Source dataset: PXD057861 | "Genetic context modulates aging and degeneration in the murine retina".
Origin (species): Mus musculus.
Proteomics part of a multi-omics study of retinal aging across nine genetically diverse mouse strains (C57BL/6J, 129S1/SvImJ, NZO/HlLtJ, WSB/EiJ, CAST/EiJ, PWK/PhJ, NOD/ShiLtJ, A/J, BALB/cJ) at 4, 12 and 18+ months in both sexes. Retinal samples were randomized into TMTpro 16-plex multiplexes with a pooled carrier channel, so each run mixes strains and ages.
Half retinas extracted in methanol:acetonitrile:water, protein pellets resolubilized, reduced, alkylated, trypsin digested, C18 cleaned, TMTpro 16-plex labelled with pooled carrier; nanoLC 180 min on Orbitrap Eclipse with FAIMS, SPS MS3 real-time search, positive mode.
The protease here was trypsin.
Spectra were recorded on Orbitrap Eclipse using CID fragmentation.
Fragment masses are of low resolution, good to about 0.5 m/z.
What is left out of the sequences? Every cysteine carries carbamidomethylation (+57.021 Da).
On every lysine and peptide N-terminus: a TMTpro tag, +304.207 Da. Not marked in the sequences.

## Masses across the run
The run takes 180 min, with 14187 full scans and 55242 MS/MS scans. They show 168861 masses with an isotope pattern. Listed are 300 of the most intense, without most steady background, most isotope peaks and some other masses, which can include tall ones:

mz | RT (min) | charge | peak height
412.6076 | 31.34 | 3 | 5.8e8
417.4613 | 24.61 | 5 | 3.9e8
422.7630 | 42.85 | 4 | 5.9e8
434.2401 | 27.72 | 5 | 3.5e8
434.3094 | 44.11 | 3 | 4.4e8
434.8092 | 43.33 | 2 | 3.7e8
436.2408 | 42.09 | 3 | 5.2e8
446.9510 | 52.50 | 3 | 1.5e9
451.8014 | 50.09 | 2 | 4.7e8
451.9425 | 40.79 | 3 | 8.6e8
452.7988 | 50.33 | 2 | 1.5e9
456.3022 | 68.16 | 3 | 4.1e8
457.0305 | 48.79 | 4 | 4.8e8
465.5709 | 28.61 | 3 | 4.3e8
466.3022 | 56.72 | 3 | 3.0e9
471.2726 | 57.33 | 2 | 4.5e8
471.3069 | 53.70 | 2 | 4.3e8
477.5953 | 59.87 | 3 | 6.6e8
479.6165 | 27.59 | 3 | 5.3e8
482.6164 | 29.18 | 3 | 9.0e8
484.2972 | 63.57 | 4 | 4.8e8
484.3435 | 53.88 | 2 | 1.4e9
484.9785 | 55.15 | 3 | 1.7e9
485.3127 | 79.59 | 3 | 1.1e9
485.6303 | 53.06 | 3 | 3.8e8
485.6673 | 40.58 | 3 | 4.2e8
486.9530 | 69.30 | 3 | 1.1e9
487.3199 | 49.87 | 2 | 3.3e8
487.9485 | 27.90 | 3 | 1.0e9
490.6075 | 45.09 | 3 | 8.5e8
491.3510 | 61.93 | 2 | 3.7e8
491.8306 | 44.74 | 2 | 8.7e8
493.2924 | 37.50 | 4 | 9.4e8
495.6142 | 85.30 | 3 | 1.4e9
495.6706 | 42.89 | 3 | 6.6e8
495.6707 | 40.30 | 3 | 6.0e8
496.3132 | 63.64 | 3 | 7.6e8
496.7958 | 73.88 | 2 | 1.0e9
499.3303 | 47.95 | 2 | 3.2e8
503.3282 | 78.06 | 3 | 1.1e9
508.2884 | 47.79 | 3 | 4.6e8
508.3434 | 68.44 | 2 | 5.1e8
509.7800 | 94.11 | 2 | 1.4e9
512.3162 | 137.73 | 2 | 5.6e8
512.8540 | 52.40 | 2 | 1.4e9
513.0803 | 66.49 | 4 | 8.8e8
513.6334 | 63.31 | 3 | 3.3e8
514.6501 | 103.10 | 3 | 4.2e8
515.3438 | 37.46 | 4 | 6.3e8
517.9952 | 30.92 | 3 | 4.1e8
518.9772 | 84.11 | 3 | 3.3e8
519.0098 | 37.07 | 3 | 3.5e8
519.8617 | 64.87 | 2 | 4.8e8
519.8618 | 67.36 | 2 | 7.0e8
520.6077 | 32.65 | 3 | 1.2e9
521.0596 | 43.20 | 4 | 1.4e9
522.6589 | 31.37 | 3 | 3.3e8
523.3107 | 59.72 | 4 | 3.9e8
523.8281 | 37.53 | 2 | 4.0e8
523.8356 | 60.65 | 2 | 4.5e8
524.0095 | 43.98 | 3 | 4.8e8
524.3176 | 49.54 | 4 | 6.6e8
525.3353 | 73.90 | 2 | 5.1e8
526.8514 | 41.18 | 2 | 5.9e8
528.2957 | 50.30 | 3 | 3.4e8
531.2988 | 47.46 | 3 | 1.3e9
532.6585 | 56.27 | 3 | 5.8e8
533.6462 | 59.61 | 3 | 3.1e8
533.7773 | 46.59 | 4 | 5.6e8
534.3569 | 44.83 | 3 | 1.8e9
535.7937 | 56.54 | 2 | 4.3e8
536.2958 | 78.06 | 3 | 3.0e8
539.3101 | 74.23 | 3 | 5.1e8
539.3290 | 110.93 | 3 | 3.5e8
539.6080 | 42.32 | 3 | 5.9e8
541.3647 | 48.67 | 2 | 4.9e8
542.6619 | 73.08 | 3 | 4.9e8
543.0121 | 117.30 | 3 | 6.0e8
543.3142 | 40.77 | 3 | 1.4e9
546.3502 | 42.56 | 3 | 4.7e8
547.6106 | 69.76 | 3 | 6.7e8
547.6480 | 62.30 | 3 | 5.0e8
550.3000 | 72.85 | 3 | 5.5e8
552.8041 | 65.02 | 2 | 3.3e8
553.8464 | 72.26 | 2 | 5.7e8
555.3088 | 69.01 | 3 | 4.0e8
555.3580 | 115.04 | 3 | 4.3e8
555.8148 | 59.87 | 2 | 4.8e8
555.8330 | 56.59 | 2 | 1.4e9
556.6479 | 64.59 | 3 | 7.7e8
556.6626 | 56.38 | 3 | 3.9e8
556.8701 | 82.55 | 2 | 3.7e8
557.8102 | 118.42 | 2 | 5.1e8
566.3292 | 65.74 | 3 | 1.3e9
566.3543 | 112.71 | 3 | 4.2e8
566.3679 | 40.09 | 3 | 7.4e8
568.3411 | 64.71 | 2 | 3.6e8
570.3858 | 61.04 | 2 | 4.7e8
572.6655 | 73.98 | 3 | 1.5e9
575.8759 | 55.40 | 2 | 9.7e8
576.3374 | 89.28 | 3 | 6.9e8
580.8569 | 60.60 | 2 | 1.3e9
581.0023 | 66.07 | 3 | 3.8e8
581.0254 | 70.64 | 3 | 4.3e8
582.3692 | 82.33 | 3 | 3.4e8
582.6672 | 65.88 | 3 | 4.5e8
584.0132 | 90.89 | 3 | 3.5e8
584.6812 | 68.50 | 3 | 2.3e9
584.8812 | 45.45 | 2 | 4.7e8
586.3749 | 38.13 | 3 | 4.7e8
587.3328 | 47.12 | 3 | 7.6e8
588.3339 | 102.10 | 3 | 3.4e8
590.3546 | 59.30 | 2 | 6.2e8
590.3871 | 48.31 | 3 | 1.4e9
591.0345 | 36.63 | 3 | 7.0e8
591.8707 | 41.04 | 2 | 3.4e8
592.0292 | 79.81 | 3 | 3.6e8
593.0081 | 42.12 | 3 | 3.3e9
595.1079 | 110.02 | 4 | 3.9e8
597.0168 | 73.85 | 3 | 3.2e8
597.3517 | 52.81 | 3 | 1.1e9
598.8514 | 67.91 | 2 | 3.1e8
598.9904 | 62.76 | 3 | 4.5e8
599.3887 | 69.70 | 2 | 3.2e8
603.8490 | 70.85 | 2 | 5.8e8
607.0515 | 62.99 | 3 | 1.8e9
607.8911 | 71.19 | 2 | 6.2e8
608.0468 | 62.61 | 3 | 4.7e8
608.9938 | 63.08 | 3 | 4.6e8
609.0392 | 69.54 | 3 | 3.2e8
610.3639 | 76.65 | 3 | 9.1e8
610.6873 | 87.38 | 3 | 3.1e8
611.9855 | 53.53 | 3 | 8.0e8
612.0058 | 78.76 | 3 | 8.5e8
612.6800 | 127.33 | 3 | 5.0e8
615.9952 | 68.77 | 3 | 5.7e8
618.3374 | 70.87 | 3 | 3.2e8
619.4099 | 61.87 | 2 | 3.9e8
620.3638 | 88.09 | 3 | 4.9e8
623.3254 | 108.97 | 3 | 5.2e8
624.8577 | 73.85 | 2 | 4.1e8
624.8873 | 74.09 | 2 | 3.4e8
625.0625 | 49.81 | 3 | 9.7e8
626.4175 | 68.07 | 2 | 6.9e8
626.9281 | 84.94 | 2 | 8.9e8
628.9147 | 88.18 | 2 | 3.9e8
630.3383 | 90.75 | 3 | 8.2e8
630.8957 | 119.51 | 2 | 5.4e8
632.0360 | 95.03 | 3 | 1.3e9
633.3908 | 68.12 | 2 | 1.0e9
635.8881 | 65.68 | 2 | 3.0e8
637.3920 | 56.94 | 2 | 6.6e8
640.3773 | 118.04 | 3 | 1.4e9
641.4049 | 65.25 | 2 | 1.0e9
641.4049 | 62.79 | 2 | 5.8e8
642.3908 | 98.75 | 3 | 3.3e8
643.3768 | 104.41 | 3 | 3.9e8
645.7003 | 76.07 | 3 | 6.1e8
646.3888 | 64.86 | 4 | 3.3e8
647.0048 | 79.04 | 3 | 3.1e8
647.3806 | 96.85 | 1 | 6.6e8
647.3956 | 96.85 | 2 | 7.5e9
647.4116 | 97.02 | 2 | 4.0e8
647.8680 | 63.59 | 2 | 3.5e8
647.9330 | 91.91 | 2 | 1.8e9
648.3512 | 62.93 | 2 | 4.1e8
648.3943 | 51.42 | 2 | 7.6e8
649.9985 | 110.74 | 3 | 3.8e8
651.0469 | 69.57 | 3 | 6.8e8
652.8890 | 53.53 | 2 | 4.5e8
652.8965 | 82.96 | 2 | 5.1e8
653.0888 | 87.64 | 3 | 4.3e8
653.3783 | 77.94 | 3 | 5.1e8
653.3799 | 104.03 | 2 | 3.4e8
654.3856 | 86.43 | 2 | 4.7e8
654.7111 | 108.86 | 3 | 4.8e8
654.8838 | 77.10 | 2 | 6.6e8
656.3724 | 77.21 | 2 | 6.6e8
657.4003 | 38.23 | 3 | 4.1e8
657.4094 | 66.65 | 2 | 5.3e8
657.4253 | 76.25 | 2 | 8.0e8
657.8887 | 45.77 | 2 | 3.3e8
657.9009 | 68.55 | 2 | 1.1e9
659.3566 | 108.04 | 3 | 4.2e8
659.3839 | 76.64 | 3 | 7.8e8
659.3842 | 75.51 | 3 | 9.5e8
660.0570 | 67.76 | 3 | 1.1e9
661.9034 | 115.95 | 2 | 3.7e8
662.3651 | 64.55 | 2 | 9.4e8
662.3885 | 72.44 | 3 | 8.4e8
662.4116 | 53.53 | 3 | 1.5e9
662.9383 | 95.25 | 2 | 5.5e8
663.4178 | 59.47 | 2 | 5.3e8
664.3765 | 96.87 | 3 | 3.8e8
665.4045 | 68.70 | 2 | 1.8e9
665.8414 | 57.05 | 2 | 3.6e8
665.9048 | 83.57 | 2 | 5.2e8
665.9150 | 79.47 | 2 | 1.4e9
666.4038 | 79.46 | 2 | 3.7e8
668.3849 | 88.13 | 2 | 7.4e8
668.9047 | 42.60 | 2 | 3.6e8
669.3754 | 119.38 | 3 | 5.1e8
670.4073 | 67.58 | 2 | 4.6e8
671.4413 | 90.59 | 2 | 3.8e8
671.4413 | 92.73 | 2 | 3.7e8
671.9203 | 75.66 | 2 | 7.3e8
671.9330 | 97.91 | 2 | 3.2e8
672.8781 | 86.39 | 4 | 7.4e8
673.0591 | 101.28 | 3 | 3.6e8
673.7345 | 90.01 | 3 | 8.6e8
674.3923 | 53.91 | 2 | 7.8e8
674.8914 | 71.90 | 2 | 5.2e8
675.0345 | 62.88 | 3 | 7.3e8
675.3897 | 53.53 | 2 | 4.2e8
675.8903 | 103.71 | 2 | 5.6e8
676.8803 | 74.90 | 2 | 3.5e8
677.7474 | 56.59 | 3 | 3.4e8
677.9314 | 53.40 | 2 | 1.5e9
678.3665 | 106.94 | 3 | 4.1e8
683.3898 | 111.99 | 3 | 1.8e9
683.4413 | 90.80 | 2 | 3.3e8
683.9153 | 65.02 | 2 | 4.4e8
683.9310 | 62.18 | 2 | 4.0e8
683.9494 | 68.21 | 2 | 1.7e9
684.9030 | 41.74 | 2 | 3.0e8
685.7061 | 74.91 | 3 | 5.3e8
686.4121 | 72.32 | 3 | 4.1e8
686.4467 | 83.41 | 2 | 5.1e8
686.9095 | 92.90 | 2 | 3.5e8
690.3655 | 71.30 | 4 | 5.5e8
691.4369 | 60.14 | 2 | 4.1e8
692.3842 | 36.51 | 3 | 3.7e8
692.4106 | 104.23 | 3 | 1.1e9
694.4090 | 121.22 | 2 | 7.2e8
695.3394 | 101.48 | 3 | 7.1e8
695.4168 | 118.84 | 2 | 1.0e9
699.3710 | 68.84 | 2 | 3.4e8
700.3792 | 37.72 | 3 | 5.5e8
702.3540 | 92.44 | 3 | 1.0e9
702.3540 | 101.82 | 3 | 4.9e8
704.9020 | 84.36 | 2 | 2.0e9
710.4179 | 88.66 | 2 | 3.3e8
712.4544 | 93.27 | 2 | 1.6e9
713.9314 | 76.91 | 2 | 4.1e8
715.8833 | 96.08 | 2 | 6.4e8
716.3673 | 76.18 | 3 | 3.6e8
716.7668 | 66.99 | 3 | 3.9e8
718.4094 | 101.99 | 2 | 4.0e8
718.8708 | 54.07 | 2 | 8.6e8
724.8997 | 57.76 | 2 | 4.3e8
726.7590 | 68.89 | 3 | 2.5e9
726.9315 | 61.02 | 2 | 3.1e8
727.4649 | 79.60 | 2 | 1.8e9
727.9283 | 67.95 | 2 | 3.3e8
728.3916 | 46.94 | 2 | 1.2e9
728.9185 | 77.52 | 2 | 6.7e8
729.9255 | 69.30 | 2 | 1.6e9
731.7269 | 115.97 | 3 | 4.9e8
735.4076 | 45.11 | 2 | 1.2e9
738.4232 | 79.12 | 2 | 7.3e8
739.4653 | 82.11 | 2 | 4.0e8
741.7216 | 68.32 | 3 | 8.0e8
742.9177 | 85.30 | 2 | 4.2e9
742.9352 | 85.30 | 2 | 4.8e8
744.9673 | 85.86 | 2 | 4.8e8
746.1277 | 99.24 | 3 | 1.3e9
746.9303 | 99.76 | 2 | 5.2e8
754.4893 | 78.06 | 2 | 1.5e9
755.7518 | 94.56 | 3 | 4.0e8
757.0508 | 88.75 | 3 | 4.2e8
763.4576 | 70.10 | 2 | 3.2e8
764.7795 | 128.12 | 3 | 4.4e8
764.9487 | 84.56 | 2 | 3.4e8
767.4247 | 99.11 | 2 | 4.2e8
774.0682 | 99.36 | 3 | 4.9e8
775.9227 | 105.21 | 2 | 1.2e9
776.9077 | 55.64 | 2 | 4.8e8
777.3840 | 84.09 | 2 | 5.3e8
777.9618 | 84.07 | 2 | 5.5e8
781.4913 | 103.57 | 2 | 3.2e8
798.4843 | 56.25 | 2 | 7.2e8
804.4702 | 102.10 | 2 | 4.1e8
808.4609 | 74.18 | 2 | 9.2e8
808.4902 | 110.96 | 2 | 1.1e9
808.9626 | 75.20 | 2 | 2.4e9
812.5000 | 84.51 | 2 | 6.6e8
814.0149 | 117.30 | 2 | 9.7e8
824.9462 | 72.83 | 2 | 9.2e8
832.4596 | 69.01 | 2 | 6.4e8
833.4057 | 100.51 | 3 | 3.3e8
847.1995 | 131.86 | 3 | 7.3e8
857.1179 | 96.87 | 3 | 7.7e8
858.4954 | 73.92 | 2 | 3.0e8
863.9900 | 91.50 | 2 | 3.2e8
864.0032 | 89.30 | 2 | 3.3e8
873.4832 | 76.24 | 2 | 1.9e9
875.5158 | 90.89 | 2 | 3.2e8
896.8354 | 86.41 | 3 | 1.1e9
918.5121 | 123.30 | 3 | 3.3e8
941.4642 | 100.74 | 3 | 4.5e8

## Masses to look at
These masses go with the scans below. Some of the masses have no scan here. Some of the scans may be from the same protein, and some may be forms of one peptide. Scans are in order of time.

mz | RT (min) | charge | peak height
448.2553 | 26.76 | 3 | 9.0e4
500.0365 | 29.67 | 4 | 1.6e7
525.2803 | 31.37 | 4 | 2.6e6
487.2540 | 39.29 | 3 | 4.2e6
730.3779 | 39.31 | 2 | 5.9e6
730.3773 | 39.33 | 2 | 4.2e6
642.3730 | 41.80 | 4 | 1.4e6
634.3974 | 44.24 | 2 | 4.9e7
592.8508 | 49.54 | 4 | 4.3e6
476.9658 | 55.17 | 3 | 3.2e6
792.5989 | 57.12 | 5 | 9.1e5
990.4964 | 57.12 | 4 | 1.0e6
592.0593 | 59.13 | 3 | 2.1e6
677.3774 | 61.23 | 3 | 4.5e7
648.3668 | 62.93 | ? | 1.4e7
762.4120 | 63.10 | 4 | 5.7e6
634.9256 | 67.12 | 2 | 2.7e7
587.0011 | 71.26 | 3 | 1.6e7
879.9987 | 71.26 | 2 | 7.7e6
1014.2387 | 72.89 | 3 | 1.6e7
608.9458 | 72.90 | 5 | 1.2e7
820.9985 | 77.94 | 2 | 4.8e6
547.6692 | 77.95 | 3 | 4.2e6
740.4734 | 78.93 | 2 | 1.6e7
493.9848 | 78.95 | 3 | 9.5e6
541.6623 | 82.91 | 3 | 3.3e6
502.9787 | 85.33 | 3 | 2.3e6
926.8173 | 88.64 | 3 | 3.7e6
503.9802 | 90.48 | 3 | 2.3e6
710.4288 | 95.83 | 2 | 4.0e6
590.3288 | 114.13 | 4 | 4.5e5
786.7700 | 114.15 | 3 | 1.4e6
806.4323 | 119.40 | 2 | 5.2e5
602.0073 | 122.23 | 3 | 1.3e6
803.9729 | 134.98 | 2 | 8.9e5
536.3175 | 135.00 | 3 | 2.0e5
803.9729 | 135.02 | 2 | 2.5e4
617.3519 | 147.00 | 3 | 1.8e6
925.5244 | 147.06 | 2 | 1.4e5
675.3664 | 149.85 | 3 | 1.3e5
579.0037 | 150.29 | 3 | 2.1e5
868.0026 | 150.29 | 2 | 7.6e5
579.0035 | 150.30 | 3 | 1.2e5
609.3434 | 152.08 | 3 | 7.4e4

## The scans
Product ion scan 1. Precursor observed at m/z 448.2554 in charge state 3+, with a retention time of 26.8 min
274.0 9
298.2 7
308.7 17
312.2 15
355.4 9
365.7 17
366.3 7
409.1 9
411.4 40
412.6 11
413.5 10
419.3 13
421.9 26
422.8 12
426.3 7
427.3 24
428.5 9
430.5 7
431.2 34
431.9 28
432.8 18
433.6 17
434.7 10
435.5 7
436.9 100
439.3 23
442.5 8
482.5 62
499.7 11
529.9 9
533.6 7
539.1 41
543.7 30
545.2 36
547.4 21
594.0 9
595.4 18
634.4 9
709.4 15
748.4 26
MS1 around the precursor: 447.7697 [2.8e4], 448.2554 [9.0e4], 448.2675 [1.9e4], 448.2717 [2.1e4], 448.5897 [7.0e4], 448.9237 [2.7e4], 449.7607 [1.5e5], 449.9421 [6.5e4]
Proposed sequence: NQSNLAVHR
Probability correct: 0.99
Source protein: Zinc finger protein 32 (Znf32, Q80V23)
Identified fragments: 298.2 -> y5++ | 312.2 -> y2 | 355.4 -> y6++ | 411.4 -> y3 | 412.6 -> y3 isotope | 419.3 -> b1 | 431.2 -> b5++ | 442.5 -> p-H2O+++ | 547.4 -> b2 | 595.4 -> y5 | 634.4 -> b3 | 709.4 -> y6 | 748.4 -> b4

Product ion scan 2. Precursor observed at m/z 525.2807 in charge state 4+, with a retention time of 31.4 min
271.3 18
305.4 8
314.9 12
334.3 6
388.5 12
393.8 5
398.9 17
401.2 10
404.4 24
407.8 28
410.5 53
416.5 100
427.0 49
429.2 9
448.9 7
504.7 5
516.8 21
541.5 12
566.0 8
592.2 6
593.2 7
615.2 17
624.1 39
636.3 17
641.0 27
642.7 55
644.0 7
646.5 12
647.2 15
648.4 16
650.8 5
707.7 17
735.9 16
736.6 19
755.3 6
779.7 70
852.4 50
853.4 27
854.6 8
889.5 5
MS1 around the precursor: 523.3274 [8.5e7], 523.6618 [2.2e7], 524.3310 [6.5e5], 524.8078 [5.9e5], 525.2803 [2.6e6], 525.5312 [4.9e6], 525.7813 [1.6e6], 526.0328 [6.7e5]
Proposed sequence: VHSGEKPYQCER
Probability correct: 0.99
Source protein: Zinc finger protein 740 (Znf740, Q6NZQ6)
Identified fragments: 271.3 -> b2++ | 314.9 -> b3++ | 404.4 -> b1 | 407.8 -> b5++ | 416.5 -> b6+++ | 427.0 -> y6++ | 429.2 -> y7+++ | 448.9 -> b7+++ | 541.5 -> b2 | 566.0 -> y11+++ | 592.2 -> y4 | 615.2 -> b6-H2O++ | 624.1 -> b6++ | 707.7 -> y8++ | 735.9 -> y9++ | 755.3 -> y5 | 779.7 -> y10++ | 852.4 -> y6 | 853.4 -> y6 isotope

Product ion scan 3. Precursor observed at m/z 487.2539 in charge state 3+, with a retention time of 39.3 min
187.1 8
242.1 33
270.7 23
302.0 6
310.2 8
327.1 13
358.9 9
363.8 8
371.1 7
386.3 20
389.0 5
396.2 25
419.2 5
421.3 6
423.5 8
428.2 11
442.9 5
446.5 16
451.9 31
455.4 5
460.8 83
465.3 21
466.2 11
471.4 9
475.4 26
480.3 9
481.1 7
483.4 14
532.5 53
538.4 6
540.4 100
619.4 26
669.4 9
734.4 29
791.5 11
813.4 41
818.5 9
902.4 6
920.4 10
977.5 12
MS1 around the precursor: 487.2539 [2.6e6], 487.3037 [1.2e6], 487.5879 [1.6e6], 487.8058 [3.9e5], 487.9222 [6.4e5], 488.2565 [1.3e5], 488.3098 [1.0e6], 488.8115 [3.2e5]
Proposed sequence: GGLSDGEGPPGGR
Probability correct: 0.99
Source protein: Synaptic vesicle glycoprotein 2A (Sv2a, Q9JIS5)
Identified fragments: 242.1 -> y5++ | 270.7 -> y6++ | 363.8 -> y8++ | 386.3 -> y4 | 396.2 -> b6++ | 419.2 -> b2 | 421.3 -> y9++ | 451.9 -> b7-H2O++ | 460.8 -> b7++ | 480.3 -> b8-H2O++ | 483.4 -> y5 | 532.5 -> b3 | 540.4 -> y6 | 619.4 -> b4 | 669.4 -> y7 | 734.4 -> b5 | 791.5 -> b6 | 902.4 -> b7-H2O | 920.4 -> b7 | 977.5 -> b8

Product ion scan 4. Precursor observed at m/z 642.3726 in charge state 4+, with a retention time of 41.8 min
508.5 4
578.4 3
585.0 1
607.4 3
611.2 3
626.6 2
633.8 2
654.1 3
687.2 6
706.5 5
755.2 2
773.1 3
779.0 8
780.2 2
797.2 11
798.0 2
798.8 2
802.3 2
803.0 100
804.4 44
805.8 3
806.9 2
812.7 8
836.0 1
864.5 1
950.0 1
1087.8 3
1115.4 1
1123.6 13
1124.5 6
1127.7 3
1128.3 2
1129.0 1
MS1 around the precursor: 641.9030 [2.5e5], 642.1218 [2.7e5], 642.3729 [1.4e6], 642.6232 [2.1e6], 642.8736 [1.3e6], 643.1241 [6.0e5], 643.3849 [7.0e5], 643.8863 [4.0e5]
Proposed sequence: CKEEENKEVGK
Probability correct: 0.90
Source protein: High mobility group nucleosome-binding domain-containing protein 5 (Hmgn5, Q9JL35)
Identified fragments: 578.4 -> b4++ | 607.4 -> y3 | 706.5 -> y7++ | 1127.7 -> a4

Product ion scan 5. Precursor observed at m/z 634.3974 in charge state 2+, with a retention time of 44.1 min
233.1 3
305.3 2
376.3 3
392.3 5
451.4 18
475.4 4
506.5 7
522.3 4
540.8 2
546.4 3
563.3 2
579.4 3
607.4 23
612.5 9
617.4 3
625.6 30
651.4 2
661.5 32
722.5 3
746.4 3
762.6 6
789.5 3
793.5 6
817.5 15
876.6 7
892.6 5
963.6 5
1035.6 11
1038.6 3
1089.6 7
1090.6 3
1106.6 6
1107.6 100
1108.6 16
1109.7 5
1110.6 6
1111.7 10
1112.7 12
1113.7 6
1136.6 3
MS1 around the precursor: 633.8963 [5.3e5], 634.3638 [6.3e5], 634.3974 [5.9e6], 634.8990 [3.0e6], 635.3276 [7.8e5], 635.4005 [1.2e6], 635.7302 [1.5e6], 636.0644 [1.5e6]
Proposed sequence: AVAAEAK
Probability correct: 0.99
Source protein: High mobility group nucleosome-binding domain-containing protein 5 (Hmgn5, Q9JL35)
Identified fragments: 376.3 -> b1 | 451.4 -> y1 | 475.4 -> b2 | 522.3 -> y2 | 546.4 -> b3 | 617.4 -> b4 | 625.6 -> p-H2O++ | 651.4 -> y3 | 722.5 -> y4 | 746.4 -> b5 | 789.5 -> a6 | 793.5 -> y5 | 817.5 -> b6 | 892.6 -> y6

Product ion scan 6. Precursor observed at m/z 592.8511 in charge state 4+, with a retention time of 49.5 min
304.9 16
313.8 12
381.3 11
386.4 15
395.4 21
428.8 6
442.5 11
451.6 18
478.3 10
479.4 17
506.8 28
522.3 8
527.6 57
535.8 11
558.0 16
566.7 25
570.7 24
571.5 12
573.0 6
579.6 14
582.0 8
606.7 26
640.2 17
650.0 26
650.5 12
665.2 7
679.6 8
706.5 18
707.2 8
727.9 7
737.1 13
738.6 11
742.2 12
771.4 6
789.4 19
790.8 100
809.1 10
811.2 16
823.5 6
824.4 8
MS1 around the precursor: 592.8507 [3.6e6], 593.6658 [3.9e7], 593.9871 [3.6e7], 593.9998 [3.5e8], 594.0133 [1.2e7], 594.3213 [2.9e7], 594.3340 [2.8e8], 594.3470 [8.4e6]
Proposed sequence: PHSYPALSAEQKK
Probability correct: 0.99
Source protein: Fructose-bisphosphate aldolase C (Aldoc, P05063)
Identified fragments: 313.8 -> b3++ | 395.4 -> b4++ | 442.5 -> y2++ | 479.4 -> b6++ | 527.6 -> y9+++ | 535.8 -> b7++ | 579.6 -> b8++ | 582.0 -> y10+++ | 650.0 -> y6++ | 679.6 -> b10++ | 706.5 -> y7++ | 742.2 -> y8++ | 771.4 -> b4-H2O | 789.4 -> b4 | 790.8 -> y9++

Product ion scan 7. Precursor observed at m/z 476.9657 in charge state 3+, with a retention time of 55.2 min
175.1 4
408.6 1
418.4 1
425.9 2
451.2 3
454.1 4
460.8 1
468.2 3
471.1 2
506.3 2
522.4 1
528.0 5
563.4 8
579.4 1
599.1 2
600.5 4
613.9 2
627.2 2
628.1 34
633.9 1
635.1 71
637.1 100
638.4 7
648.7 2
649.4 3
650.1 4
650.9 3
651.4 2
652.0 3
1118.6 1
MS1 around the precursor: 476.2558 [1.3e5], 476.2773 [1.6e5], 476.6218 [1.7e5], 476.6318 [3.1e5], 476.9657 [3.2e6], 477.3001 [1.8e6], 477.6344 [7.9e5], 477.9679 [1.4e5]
Proposed sequence: unidentified

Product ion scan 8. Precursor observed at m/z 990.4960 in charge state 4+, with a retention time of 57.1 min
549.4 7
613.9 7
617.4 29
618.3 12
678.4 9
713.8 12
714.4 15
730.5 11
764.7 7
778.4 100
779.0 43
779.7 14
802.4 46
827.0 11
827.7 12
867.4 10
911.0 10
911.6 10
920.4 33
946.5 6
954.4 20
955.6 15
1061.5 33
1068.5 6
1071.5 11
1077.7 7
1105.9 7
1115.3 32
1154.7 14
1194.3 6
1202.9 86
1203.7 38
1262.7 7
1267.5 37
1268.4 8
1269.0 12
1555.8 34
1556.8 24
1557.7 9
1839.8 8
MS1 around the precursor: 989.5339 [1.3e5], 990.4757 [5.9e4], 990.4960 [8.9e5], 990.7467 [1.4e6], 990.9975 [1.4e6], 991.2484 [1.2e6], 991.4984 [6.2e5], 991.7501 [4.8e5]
Proposed sequence: KCEAEEAEPPAATQPQTSETQISHLPESER
Probability correct: 0.99
Source protein: a variant or close relative of Apoptotic chromatin condensation inducer in the nucleus (Acin1, Q9JIX8)
Identified fragments: 549.4 -> b4++ | 617.4 -> y5 | 618.3 -> y5 isotope | 678.4 -> b6++ | 730.5 -> y6 | 778.4 -> b8++ | 802.4 -> y22+++ | 827.0 -> b9++ | 867.4 -> y7 | 911.0 -> b11++ or y16-H2O++ | 920.4 -> y16++ | 946.5 -> b12++ | 954.4 -> y8 | 955.6 -> y8 isotope | 1105.9 -> y20++ | 1115.3 -> b25+++ | 1202.9 -> y22++ | 1262.7 -> b29+++ | 1267.5 -> y23++ or b18++ | 1555.8 -> b8 | 1556.8 -> b8 isotope

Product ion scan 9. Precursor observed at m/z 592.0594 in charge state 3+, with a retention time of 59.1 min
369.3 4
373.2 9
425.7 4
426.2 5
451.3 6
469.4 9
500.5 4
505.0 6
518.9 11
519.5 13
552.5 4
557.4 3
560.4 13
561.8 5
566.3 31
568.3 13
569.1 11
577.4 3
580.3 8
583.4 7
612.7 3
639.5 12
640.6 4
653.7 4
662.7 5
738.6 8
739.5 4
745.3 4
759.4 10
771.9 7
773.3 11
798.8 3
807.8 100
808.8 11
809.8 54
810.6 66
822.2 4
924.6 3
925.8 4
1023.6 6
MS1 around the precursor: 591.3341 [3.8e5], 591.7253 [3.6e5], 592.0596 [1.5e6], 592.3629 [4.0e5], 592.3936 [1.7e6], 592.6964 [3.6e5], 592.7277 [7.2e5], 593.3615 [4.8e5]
Proposed sequence: KISVVSTK
Probability correct: 0.99
Source protein: a variant or close relative of Apoptotic chromatin condensation inducer in the nucleus (Acin1, Q9JIX8)
Identified fragments: 369.3 -> b1++ | 451.3 -> y1 | 469.4 -> b3++ | 518.9 -> b4++ | 552.5 -> y2 | 568.3 -> b5++ | 639.5 -> y3 | 640.6 -> y3 isotope | 662.7 -> b7++ | 738.6 -> y4 | 739.5 -> y4 isotope | 924.6 -> y6

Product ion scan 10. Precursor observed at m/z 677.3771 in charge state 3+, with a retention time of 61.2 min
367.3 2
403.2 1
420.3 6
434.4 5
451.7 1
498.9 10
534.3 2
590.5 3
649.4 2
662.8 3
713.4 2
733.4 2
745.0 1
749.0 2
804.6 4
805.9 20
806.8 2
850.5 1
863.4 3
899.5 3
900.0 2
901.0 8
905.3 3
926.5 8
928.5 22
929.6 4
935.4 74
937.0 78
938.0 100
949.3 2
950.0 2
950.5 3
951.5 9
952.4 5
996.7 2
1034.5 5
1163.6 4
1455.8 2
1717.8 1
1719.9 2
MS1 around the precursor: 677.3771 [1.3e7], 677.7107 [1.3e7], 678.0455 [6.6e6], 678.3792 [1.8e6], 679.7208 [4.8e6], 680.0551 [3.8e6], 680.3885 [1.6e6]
Proposed sequence: DNAGAATEEFIKR
Probability correct: 0.99
Source protein: Fructose-bisphosphate aldolase C (Aldoc, P05063)
Identified fragments: 420.3 -> b1 | 434.4 -> y4++ | 498.9 -> y5++ | 534.3 -> b2 | 590.5 -> y2-NH3 | 733.4 -> b5 | 749.0 -> y11++ | 804.6 -> b6 | 805.9 -> y12++ | 928.5 -> b12++ | 996.7 -> y5 | 1034.5 -> b8 | 1163.6 -> b9

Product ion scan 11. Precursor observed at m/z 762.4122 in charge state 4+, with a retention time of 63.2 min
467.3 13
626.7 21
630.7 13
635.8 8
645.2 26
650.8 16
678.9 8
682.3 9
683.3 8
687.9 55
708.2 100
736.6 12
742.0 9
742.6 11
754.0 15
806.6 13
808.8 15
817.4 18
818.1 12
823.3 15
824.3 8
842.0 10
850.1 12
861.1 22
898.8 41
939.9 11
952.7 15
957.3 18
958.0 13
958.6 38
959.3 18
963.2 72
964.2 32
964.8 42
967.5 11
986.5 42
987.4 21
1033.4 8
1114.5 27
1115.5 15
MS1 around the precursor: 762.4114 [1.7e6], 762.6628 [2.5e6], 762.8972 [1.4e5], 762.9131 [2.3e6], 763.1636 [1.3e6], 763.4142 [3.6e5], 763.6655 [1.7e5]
Proposed sequence: VVTTNYKPVANHQYNIEYER
Probability correct: 0.99
Source protein: General transcription factor IIF subunit 2 (Gtf2f2, Q8R0A0)
Identified fragments: 467.3 -> y3 | 645.2 -> b12+++ | 687.9 -> b13+++ | 708.2 -> b7++ | 818.1 -> b16+++ | 823.3 -> y6 | 824.3 -> y6 isotope | 842.0 -> b10++ | 861.1 -> b17+++ | 898.8 -> b11++ | 967.5 -> b12++ | 986.5 -> y7 | 987.4 -> y7 isotope | 1033.4 -> y14++ | 1114.5 -> y8 | 1115.5 -> y8 isotope

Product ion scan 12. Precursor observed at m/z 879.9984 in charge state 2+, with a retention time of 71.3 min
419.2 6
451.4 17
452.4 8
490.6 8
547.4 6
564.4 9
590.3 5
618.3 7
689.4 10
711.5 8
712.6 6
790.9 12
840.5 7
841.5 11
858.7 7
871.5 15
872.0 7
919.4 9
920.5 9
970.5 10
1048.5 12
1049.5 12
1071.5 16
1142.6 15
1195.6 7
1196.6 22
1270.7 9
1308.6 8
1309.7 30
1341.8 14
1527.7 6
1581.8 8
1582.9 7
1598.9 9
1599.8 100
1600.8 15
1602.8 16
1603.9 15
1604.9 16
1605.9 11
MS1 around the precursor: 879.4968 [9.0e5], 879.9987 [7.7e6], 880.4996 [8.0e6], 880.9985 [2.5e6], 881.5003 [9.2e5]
Proposed sequence: NAGAATEEFIK
Probability correct: 0.99
Source protein: Fructose-bisphosphate aldolase C (Aldoc, P05063)
Identified fragments: 419.2 -> b1 | 451.4 -> y1 | 564.4 -> y2 | 590.3 -> a4 | 618.3 -> b4 | 689.4 -> b5 | 711.5 -> y3 | 840.5 -> y4 | 872.0 -> p-NH3++ | 919.4 -> b7 | 1048.5 -> b8 | 1195.6 -> b9 | 1308.6 -> b10

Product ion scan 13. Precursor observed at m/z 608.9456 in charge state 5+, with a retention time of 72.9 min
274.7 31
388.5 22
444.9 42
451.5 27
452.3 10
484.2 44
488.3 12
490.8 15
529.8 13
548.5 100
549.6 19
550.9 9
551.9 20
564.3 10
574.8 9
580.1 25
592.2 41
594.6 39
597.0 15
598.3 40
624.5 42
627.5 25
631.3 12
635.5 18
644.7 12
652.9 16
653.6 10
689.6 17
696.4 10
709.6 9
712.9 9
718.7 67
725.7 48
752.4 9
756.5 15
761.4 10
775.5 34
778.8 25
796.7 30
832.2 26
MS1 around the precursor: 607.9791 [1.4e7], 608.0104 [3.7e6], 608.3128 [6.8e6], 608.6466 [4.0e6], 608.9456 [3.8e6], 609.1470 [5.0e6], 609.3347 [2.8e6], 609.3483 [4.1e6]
Proposed sequence: VADGQISTEVSEAPVASDKPK
Probability correct: 0.99
Source protein: Sodium- and chloride-dependent GABA transporter 1 (Slc6a1, P31648)
Identified fragments: 451.5 -> y1 | 452.3 -> y1 isotope | 548.5 -> y2 | 549.6 -> y2 isotope | 550.9 -> y10+++ | 580.1 -> y11+++ | 592.2 -> y5++ | 627.5 -> y6++ | 652.9 -> b10++ | 689.6 -> y14+++ | 696.4 -> b11++ | 718.7 -> y15+++ | 725.7 -> y8++ | 761.4 -> b12++ or y9++ | 775.5 -> b5 | 796.7 -> b13++

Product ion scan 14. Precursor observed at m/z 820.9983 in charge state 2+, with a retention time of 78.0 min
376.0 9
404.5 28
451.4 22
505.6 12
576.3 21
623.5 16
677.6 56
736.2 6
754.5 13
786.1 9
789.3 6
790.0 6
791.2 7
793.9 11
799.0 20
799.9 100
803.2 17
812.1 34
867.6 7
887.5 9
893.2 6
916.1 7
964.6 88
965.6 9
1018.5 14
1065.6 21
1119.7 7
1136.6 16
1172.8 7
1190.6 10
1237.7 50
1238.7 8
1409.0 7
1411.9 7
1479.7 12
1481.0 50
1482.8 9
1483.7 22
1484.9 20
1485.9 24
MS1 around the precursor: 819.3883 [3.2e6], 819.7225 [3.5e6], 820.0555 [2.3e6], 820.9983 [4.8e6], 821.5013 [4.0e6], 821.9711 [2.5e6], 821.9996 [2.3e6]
Proposed sequence: VTATPLMTAK
Probability correct: 0.99
Source protein: Pre-rRNA-processing protein TSR2 homolog (Tsr2, Q8C8T8)
Identified fragments: 404.5 -> b1 | 451.4 -> y1 | 576.3 -> b3 | 623.5 -> y3 | 677.6 -> b4 | 754.5 -> y4 | 812.1 -> p-H2O++ | 867.6 -> y5 | 887.5 -> b6 | 964.6 -> y6 | 965.6 -> y6 isotope | 1018.5 -> b7 | 1065.6 -> y7 | 1136.6 -> y8 | 1172.8 -> b9-H2O | 1190.6 -> b9 | 1237.7 -> y9 | 1238.7 -> y9 isotope

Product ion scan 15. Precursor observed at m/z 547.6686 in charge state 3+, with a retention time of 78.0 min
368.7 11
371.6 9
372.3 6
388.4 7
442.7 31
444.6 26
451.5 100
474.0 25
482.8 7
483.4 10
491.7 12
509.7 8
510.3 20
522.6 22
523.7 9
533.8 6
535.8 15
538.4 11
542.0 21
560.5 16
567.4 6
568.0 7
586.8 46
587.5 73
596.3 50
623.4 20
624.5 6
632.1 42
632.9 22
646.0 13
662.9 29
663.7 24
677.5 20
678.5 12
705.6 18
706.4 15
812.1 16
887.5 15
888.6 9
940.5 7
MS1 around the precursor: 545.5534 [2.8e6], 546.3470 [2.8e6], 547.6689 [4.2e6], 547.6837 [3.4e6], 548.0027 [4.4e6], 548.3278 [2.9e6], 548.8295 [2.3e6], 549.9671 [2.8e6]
The same neutral mass as scan 14, at another charge and at about the same time. The peaks in common include that scan's b4, b6, y1 and y3.
Proposed sequence: VTATPLMTAK
Probability correct: 0.99
Source protein: Pre-rRNA-processing protein TSR2 homolog (Tsr2, Q8C8T8)
Identified fragments: 444.6 -> b6++ | 451.5 -> y1 | 482.8 -> y6++ | 510.3 -> b7++ | 522.6 -> y2 | 523.7 -> y2 isotope | 533.8 -> y7++ | 542.0 -> p-H2O+++ | 586.8 -> b9-H2O++ | 596.3 -> b9++ | 623.4 -> y3 | 624.5 -> y3 isotope | 677.5 -> b4 | 887.5 -> b6 | 888.6 -> b6 isotope

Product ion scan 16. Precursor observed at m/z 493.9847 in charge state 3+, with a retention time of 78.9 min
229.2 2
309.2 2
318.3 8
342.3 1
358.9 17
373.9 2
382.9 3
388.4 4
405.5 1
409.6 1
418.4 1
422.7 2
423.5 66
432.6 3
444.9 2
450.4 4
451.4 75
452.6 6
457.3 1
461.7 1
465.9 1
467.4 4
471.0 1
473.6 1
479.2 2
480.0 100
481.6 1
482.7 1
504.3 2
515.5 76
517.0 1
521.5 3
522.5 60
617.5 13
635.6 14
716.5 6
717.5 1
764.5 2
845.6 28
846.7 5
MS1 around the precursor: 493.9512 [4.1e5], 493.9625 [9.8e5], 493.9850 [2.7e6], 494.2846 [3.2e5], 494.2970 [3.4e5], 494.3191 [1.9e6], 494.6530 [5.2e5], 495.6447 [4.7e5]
Proposed sequence: LAQVELAK
Probability correct: 0.99
Source protein: Grifin (Grifin, Q9D1U0)
Identified fragments: 318.3 -> y3++ | 358.9 -> b4++ | 373.9 -> y4-H2O++ | 382.9 -> y4++ | 423.5 -> b5++ | 432.6 -> y5++ | 451.4 -> y1 | 452.6 -> y1 isotope | 480.0 -> b6++ | 515.5 -> b7++ | 522.5 -> y2 | 617.5 -> b3 | 635.6 -> y3 | 716.5 -> b4 | 717.5 -> b4 isotope | 764.5 -> y4 | 845.6 -> b5 | 846.7 -> b5 isotope

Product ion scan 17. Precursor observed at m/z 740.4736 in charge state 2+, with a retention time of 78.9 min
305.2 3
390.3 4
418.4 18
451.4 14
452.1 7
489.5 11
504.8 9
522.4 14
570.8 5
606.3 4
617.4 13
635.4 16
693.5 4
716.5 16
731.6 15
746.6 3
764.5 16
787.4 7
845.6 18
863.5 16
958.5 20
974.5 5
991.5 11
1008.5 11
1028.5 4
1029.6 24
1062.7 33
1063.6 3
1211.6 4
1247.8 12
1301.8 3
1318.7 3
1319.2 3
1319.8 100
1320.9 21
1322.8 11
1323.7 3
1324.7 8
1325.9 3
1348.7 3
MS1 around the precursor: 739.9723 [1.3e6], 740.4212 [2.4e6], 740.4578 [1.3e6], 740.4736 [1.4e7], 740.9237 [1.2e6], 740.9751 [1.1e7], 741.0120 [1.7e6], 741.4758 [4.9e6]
The same neutral mass as scan 16, in a different charge state and at about the same time. The peaks in common include that scan's b3, b4, b5, y1, y2, y3 and y4.
Proposed sequence: LAQVELAK
Probability correct: 0.99
Source protein: Grifin (Grifin, Q9D1U0)
Identified fragments: 390.3 -> a1 | 418.4 -> b1 | 451.4 -> y1 | 489.5 -> b2 | 522.4 -> y2 | 617.4 -> b3 | 635.4 -> y3 | 716.5 -> b4 | 731.6 -> p-H2O++ | 746.6 -> y4-H2O | 764.5 -> y4 | 845.6 -> b5 | 863.5 -> y5 | 958.5 -> b6 | 974.5 -> y6-NH3 | 991.5 -> y6 | 1029.6 -> b7 | 1062.7 -> y7 | 1063.6 -> y7 isotope

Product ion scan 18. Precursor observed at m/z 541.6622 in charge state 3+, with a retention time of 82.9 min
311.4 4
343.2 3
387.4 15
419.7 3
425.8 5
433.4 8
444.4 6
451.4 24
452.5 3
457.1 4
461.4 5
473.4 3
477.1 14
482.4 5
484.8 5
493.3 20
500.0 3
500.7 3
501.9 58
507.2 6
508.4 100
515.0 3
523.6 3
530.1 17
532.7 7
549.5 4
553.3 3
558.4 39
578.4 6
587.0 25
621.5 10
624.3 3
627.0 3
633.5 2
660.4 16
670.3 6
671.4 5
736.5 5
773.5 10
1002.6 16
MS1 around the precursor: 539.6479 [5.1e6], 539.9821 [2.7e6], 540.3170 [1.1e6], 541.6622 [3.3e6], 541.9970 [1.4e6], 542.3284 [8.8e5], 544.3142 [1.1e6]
Proposed sequence: QINLNDLGK
Probability correct: 0.99
Source protein: Prolyl-tRNA synthetase associated domain-containing protein 1 (Prorsd1, Q9D820)
Identified fragments: 311.4 -> y3++ | 387.4 -> b4++ | 425.8 -> y5++ | 444.4 -> b5++ | 451.4 -> y1 | 452.5 -> y1 isotope | 482.4 -> y6++ | 501.9 -> b6++ | 508.4 -> y2 | 549.5 -> b7-H2O++ | 558.4 -> b7++ | 587.0 -> b8++ or y8-H2O++ | 621.5 -> y3 | 660.4 -> b3 | 736.5 -> y4 | 773.5 -> b4 | 1002.6 -> b6

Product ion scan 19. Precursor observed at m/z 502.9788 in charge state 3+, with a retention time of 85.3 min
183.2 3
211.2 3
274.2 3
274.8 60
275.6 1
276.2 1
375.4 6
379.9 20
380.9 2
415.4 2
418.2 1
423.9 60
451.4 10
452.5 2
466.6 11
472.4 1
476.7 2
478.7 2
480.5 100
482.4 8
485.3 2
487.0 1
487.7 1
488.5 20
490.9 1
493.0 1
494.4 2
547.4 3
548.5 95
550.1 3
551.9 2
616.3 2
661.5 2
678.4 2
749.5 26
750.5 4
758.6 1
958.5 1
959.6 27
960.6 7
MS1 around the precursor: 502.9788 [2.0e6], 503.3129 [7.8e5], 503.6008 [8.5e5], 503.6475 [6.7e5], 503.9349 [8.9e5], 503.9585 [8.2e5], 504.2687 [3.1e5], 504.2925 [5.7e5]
Proposed sequence: IMEAPIPK
Probability correct: 0.99
Source protein: High mobility group nucleosome-binding domain-containing protein 5 (Hmgn5, Q9JL35)
Identified fragments: 274.8 -> y2++ | 375.4 -> b4++ | 379.9 -> y4++ | 423.9 -> b5++ | 451.4 -> y1 | 452.5 -> y1 isotope | 480.5 -> b6++ | 548.5 -> y2 | 678.4 -> b3 | 749.5 -> b4 | 750.5 -> b4 isotope | 758.6 -> y4 | 959.6 -> b6 | 960.6 -> b6 isotope

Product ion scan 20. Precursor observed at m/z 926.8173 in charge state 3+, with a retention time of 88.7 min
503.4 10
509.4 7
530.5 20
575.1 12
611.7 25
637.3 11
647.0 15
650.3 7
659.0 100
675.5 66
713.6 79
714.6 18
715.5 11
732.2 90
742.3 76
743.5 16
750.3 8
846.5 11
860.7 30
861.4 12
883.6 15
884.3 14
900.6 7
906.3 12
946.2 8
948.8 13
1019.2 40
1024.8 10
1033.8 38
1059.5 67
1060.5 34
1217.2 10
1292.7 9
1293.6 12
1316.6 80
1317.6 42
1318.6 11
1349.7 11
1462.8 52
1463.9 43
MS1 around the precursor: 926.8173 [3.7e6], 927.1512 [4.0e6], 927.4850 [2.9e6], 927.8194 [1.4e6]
Proposed sequence: VVPLP[Oxidation]GPP[Oxidation]GAAGLP[Oxidation]GSP[Oxidation]GFP[Oxidation]GPQGDR
Probability correct: 0.35
Source protein: Collagen alpha-1(IV) chain (Col4a1, P02463), if the peptide is right
Identified fragments: 503.4 -> b2 | 530.5 -> y10++ | 647.0 -> b11++ | 659.0 -> y13++ | 675.5 -> b12++ | 713.6 -> b4 | 714.6 -> b4 isotope | 732.2 -> b13++ | 742.3 -> y7 | 743.5 -> y7 isotope | 860.7 -> b16++ | 883.6 -> b6 | 948.8 -> y20++ | 1019.2 -> b19++ | 1033.8 -> y22++ | 1059.5 -> y10 | 1060.5 -> y10 isotope | 1292.7 -> b11 | 1316.6 -> y13 | 1317.6 -> y13 isotope | 1349.7 -> b12 | 1462.8 -> b13 | 1463.9 -> b13 isotope

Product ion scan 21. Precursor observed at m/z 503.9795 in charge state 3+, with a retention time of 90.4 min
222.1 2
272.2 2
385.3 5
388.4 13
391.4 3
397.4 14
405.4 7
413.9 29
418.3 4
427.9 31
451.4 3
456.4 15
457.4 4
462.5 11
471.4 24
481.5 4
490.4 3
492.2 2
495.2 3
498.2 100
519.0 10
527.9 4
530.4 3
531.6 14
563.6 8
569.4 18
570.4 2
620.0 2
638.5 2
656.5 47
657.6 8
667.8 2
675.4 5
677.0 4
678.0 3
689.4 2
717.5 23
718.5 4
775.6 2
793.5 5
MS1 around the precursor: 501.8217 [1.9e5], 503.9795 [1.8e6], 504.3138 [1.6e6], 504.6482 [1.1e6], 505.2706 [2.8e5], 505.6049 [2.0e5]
Proposed sequence: IIWHSLALPR
Probability correct: 0.99
Source protein: BBSome complex member BBS5 (Bbs5, Q9CZQ9)
Identified fragments: 272.2 -> y2 | 385.3 -> y3 | 388.4 -> y7-H2O++ | 397.4 -> y7++ | 418.3 -> b1 | 427.9 -> b4++ | 456.4 -> y4 | 457.4 -> y4 isotope | 462.5 -> b5-H2O++ | 471.4 -> b5++ | 490.4 -> y8++ | 498.2 -> p-H2O+++ | 519.0 -> b6-H2O++ | 527.9 -> b6++ | 531.6 -> b2 | 563.6 -> b7++ | 569.4 -> y5 | 570.4 -> y5 isotope | 620.0 -> b8++ | 638.5 -> y6-H2O | 656.5 -> y6 | 657.6 -> y6 isotope | 717.5 -> b3 | 718.5 -> b3 isotope | 775.6 -> y7-H2O | 793.5 -> y7

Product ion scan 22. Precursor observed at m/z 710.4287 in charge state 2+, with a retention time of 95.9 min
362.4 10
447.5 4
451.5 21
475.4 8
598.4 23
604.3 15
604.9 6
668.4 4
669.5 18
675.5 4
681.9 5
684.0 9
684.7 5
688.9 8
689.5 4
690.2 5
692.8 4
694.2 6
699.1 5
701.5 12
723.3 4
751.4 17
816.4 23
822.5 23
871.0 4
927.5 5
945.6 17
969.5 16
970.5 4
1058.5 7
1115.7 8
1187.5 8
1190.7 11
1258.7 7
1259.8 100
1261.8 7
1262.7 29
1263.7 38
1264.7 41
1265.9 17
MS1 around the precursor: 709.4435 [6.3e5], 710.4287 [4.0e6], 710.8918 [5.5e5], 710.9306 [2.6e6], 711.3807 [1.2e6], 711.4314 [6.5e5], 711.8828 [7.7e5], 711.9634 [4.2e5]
Proposed sequence: GIEFAFK
Probability correct: 0.99
Source protein: Cohesin subunit SA-2 (Stag2, O35638) (or a close relative)
Identified fragments: 362.4 -> b1 | 447.5 -> a2 | 451.5 -> y1 | 475.4 -> b2 | 598.4 -> y2 | 604.3 -> b3 | 669.5 -> y3 | 701.5 -> p-H2O++ | 751.4 -> b4 | 816.4 -> y4 | 822.5 -> b5 | 927.5 -> y5-H2O | 945.6 -> y5 | 969.5 -> b6 | 970.5 -> b6 isotope | 1058.5 -> y6

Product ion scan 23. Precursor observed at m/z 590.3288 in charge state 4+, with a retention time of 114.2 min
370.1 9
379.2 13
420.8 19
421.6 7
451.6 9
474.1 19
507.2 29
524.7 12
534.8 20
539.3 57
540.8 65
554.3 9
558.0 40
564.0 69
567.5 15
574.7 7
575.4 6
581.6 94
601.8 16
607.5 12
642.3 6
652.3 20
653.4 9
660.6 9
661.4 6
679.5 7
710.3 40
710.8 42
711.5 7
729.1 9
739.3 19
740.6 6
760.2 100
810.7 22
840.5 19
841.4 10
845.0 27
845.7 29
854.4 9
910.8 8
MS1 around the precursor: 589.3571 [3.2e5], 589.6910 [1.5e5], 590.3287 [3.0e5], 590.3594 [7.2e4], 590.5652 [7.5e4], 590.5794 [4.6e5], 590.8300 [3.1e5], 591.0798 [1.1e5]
Proposed sequence: ALLNVIHAPDAVTSLCFGR
Probability correct: 0.90
Source protein: BBSome complex member BBS1 (Bbs1, Q3V3N7)
Identified fragments: 379.2 -> y3 | 420.8 -> y7++ | 539.3 -> y4 | 554.3 -> y10-H2O++ | 652.3 -> y5 | 653.4 -> y5 isotope | 710.8 -> b11++ | 739.3 -> y6 | 760.2 -> b12++ | 810.7 -> b13++ | 840.5 -> y7 | 841.4 -> y7 isotope | 845.0 -> b14-H2O++ | 854.4 -> b14++ | 910.8 -> b15++

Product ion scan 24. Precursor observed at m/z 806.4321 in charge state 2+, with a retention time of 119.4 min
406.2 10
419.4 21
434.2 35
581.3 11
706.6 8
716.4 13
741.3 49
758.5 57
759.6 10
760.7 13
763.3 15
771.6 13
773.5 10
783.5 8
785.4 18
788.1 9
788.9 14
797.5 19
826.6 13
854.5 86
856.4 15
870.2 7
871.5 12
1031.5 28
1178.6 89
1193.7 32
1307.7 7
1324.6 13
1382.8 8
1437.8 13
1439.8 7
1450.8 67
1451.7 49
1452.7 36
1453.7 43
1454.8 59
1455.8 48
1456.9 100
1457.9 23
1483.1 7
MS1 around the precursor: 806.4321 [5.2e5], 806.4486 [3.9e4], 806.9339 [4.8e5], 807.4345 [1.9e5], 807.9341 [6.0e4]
Proposed sequence: EFCIPLEMLR
Probability correct: 0.99
Source protein: Phosphatidylinositol 4-kinase alpha (Pi4ka, E9Q3L2)
Identified fragments: 406.2 -> a1 | 419.4 -> y3 | 434.2 -> b1 | 581.3 -> b2 | 741.3 -> b3 | 758.5 -> y6 | 759.6 -> y6 isotope | 797.5 -> p-H2O++ | 826.6 -> a4 | 854.5 -> b4 | 871.5 -> y7 | 1031.5 -> y8 | 1178.6 -> y9 | 1193.7 -> b7 | 1307.7 -> b8-NH3 | 1324.6 -> b8 | 1437.8 -> b9

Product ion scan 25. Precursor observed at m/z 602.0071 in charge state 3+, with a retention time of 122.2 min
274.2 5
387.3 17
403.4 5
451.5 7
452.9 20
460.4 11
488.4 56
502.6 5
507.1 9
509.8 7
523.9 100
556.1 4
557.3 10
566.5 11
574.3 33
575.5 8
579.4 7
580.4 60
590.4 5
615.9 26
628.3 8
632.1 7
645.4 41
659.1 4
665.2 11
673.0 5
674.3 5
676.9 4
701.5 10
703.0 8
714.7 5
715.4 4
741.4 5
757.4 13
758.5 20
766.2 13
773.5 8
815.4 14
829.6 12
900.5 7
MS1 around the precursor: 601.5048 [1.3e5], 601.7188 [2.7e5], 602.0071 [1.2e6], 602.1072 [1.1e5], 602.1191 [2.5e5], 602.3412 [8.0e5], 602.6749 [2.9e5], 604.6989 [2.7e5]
Proposed sequence: GLQAVMAALANGEVR
Probability correct: 0.99
Source protein: BBSome complex member BBS1 (Bbs1, Q3V3N7)
Identified fragments: 274.2 -> y2 | 387.3 -> b5++ | 403.4 -> y3 | 452.9 -> b6++ | 460.4 -> y4 | 488.4 -> b7++ | 523.9 -> b8++ | 574.3 -> y5 | 580.4 -> b9++ | 615.9 -> b10++ | 628.3 -> y6-NH3 | 645.4 -> y6 | 673.0 -> b11++ | 674.3 -> b4 | 701.5 -> b12++ | 741.4 -> y7-NH3 | 758.5 -> y7 | 766.2 -> b13++ | 773.5 -> b5 | 815.4 -> b14++ | 829.6 -> y8 | 900.5 -> y9

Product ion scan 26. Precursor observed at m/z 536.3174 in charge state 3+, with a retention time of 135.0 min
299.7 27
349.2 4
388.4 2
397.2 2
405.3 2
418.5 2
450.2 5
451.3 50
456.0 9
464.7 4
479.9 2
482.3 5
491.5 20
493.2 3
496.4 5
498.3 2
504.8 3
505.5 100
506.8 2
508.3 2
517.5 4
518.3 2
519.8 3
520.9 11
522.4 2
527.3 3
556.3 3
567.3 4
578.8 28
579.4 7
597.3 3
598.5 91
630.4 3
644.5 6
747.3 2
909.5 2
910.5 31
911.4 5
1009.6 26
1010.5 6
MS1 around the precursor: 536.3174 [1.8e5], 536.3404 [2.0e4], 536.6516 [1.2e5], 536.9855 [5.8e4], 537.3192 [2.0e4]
Proposed sequence: FDIIDTFK
Probability correct: 0.95
Source protein: Leucine-rich repeat and IQ domain-containing protein 4 (Lrriq4, A6H6A4)
Identified fragments: 299.7 -> y2++ | 397.2 -> b4++ | 451.3 -> y1 | 496.4 -> b6-H2O++ | 505.5 -> b6++ | 520.9 -> y6++ | 567.3 -> b2 | 578.8 -> b7++ or y7++ | 598.5 -> y2 | 910.5 -> y5-NH3 | 911.4 -> y5-NH3 isotope | 1009.6 -> b6 | 1010.5 -> b6 isotope

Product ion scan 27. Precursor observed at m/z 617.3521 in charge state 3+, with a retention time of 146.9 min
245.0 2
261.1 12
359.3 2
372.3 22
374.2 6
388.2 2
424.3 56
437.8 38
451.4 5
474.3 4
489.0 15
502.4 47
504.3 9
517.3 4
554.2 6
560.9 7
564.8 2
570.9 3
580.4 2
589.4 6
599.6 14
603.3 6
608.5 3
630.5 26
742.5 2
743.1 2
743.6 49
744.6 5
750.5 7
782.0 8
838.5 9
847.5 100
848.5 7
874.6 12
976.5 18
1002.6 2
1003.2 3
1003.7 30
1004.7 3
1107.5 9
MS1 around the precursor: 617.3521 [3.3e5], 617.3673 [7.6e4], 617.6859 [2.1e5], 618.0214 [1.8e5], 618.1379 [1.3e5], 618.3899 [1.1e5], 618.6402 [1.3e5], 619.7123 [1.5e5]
Proposed sequence: LVILMEPFEDALR
Probability correct: 0.99
Source protein: Long-chain-fatty-acid--CoA ligase 6 (Acsl6, Q91WC3)
Identified fragments: 359.3 -> y3 | 372.3 -> b4++ | 424.3 -> y7++ | 437.8 -> b5++ | 474.3 -> y4 | 489.0 -> y8++ | 502.4 -> b6++ | 517.3 -> b2 | 554.2 -> y9++ | 603.3 -> y5 | 630.5 -> b3 | 743.6 -> b4 | 744.6 -> b4 isotope | 750.5 -> y6 | 782.0 -> b11++ | 838.5 -> b12++ | 847.5 -> y7 | 848.5 -> y7 isotope | 874.6 -> b5 | 976.5 -> y8 | 1003.7 -> b6 | 1004.7 -> b6 isotope | 1107.5 -> y9

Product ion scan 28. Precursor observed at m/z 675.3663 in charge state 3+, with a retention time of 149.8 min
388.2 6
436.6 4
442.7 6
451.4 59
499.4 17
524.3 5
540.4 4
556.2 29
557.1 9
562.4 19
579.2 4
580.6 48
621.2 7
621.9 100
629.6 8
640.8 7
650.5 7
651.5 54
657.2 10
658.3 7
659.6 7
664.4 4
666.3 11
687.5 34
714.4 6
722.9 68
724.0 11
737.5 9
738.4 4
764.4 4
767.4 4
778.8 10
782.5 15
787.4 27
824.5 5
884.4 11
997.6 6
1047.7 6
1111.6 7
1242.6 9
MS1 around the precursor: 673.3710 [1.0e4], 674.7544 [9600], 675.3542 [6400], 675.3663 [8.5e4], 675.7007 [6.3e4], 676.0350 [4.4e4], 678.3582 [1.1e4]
Proposed sequence: VFDAFLNMMAEK
Probability correct: 0.99
Source protein: Phosphatidylinositol 4-kinase alpha (Pi4ka, E9Q3L2)
Identified fragments: 451.4 -> y1 | 499.4 -> b6++ | 556.2 -> b7++ | 580.6 -> y2 | 621.9 -> b8++ | 651.5 -> y3 | 666.3 -> b3 | 687.5 -> b9++ | 722.9 -> b10++ | 737.5 -> b4 or y10++ | 764.4 -> y4-H2O | 778.8 -> b11-H2O++ | 782.5 -> y4 | 787.4 -> b11++ | 884.4 -> b5 | 997.6 -> b6 | 1111.6 -> b7 | 1242.6 -> b8

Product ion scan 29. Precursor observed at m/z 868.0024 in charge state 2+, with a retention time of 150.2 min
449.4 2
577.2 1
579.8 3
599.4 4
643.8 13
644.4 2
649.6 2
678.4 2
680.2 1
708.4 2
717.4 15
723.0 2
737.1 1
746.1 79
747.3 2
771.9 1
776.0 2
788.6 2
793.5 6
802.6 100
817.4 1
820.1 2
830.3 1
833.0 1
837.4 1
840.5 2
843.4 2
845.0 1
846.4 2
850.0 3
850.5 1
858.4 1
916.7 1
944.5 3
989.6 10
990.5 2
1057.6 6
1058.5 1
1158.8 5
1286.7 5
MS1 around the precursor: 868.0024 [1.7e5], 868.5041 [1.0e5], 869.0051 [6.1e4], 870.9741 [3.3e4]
Proposed sequence: QVDVPTLTGAFGIL
Probability correct: 0.90
Source protein: ATP synthase F(1) complex subunit delta, mitochondrial (Atp5f1d, Q9D3D9)
Identified fragments: 678.4 -> y7 | 746.1 -> b4 or b12++ | 944.5 -> b6 | 989.6 -> y10 | 990.5 -> y10 isotope | 1057.6 -> b7 | 1058.5 -> b7 isotope | 1158.8 -> b8 | 1286.7 -> b10

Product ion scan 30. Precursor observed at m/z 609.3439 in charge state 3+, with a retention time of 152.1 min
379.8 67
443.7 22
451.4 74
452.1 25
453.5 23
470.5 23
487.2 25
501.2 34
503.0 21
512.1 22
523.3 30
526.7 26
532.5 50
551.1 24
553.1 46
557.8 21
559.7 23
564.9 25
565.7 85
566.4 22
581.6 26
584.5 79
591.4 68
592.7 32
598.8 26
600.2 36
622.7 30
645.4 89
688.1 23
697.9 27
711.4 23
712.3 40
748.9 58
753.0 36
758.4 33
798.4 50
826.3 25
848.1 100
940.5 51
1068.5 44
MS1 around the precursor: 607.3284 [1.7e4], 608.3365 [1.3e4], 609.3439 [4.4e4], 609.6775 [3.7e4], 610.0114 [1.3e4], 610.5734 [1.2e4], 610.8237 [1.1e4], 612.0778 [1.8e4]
Proposed sequence: VQLLQDLQDFFR
Probability correct: 0.99
Source protein: SLIT-ROBO Rho GTPase-activating protein 1 (Srgap1, Q91Z69) (or a close relative)
Identified fragments: 443.7 -> b5++ | 501.2 -> b6++ | 532.5 -> b2 | 557.8 -> b7++ | 591.4 -> y9++ | 645.4 -> b3 | 712.3 -> y5 | 753.0 -> b10++ | 758.4 -> b4 | 826.3 -> b11++ | 940.5 -> y7 | 1068.5 -> y8

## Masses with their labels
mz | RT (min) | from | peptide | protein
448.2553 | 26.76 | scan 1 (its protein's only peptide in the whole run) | NQSNLAVHR | Znf32 (rests on one peptide)
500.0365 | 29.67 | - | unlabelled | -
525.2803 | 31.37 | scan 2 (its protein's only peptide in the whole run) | VHSGEKPYQCER | Znf740 (rests on one peptide)
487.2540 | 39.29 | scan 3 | GGLSDGEGPPGGR | Sv2a
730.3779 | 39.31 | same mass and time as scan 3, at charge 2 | GGLSDGEGPPGGR | Sv2a
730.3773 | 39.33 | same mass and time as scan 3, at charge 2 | GGLSDGEGPPGGR | Sv2a
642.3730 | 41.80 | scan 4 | CKEEENKEVGK | Hmgn5
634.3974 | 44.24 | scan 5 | AVAAEAK | Hmgn5
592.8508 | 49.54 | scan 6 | PHSYPALSAEQKK | Aldoc
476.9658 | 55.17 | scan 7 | unlabelled | -
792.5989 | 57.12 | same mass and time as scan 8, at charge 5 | KCEAEEAEPPAATQPQTSETQISHLPESER | a variant or close relative of Acin1
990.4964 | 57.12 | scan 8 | KCEAEEAEPPAATQPQTSETQISHLPESER | a variant or close relative of Acin1
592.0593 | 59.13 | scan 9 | KISVVSTK | a variant or close relative of Acin1
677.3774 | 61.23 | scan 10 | DNAGAATEEFIKR | Aldoc
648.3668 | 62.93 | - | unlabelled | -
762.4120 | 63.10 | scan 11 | VVTTNYKPVANHQYNIEYER | Gtf2f2
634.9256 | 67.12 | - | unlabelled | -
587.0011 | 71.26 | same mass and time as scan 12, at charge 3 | NAGAATEEFIK | Aldoc
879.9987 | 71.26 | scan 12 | NAGAATEEFIK | Aldoc
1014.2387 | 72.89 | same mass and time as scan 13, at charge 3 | VADGQISTEVSEAPVASDKPK | Slc6a1
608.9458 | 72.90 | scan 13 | VADGQISTEVSEAPVASDKPK | Slc6a1
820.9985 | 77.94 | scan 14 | VTATPLMTAK | Tsr2
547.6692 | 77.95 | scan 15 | VTATPLMTAK | Tsr2
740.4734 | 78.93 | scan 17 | LAQVELAK | Grifin
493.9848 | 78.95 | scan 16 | LAQVELAK | Grifin
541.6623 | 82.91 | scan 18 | QINLNDLGK | Prorsd1
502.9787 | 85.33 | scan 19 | IMEAPIPK | Hmgn5
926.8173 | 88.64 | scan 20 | VVPLP[Oxidation]GPP[Oxidation]GAAGLP[Oxidation]GSP[Oxidation]GFP[Oxidation]GPQGDR (only a guess) | Col4a1, if the peptide is right
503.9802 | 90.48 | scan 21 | IIWHSLALPR | Bbs5
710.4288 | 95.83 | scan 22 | GIEFAFK | Stag2 (or a close relative)
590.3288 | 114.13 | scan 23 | ALLNVIHAPDAVTSLCFGR | Bbs1
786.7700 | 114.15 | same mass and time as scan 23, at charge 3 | ALLNVIHAPDAVTSLCFGR | Bbs1
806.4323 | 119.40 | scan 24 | EFCIPLEMLR | Pi4ka
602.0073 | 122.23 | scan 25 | GLQAVMAALANGEVR | Bbs1
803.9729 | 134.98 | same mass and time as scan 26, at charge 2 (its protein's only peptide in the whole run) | FDIIDTFK | Lrriq4 (rests on one peptide)
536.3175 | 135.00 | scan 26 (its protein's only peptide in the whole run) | FDIIDTFK | Lrriq4 (rests on one peptide)
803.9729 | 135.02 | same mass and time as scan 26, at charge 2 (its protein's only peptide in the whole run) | FDIIDTFK | Lrriq4 (rests on one peptide)
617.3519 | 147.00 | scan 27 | LVILMEPFEDALR | Acsl6
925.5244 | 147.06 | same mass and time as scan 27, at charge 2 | LVILMEPFEDALR | Acsl6
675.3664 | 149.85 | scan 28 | VFDAFLNMMAEK | Pi4ka
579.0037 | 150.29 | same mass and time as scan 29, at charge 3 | QVDVPTLTGAFGIL | Atp5f1d
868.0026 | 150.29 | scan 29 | QVDVPTLTGAFGIL | Atp5f1d
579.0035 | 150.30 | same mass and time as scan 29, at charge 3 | QVDVPTLTGAFGIL | Atp5f1d
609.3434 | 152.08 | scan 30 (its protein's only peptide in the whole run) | VQLLQDLQDFFR | Srgap1 (or a close relative) (rests on one peptide)

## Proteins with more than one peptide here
- Scans 4, 5 and 19: 3 peptides of High mobility group nucleosome-binding domain-containing protein 5 (Hmgn5, Q9JL35). These scans cover residues 84-91, 115-121 and 226-236 of its 406 residues.
- Scans 6, 10 and 12: 3 peptides of Fructose-bisphosphate aldolase C (Aldoc, P05063). These scans cover residues 2-14 and 319-331 of its 363 residues.
- Scans 8 and 9: 2 peptides of Apoptotic chromatin condensation inducer in the nucleus (Acin1, Q9JIX8) or of its close relatives.
- Scans 23 and 25: 2 peptides of BBSome complex member BBS1 (Bbs1, Q3V3N7). These scans cover residues 342-356 and 362-380 of its 593 residues.
- Scans 24 and 28: 2 peptides of Phosphatidylinositol 4-kinase alpha (Pi4ka, E9Q3L2). These scans cover residues 324-333 and 946-957 of its 2105 residues.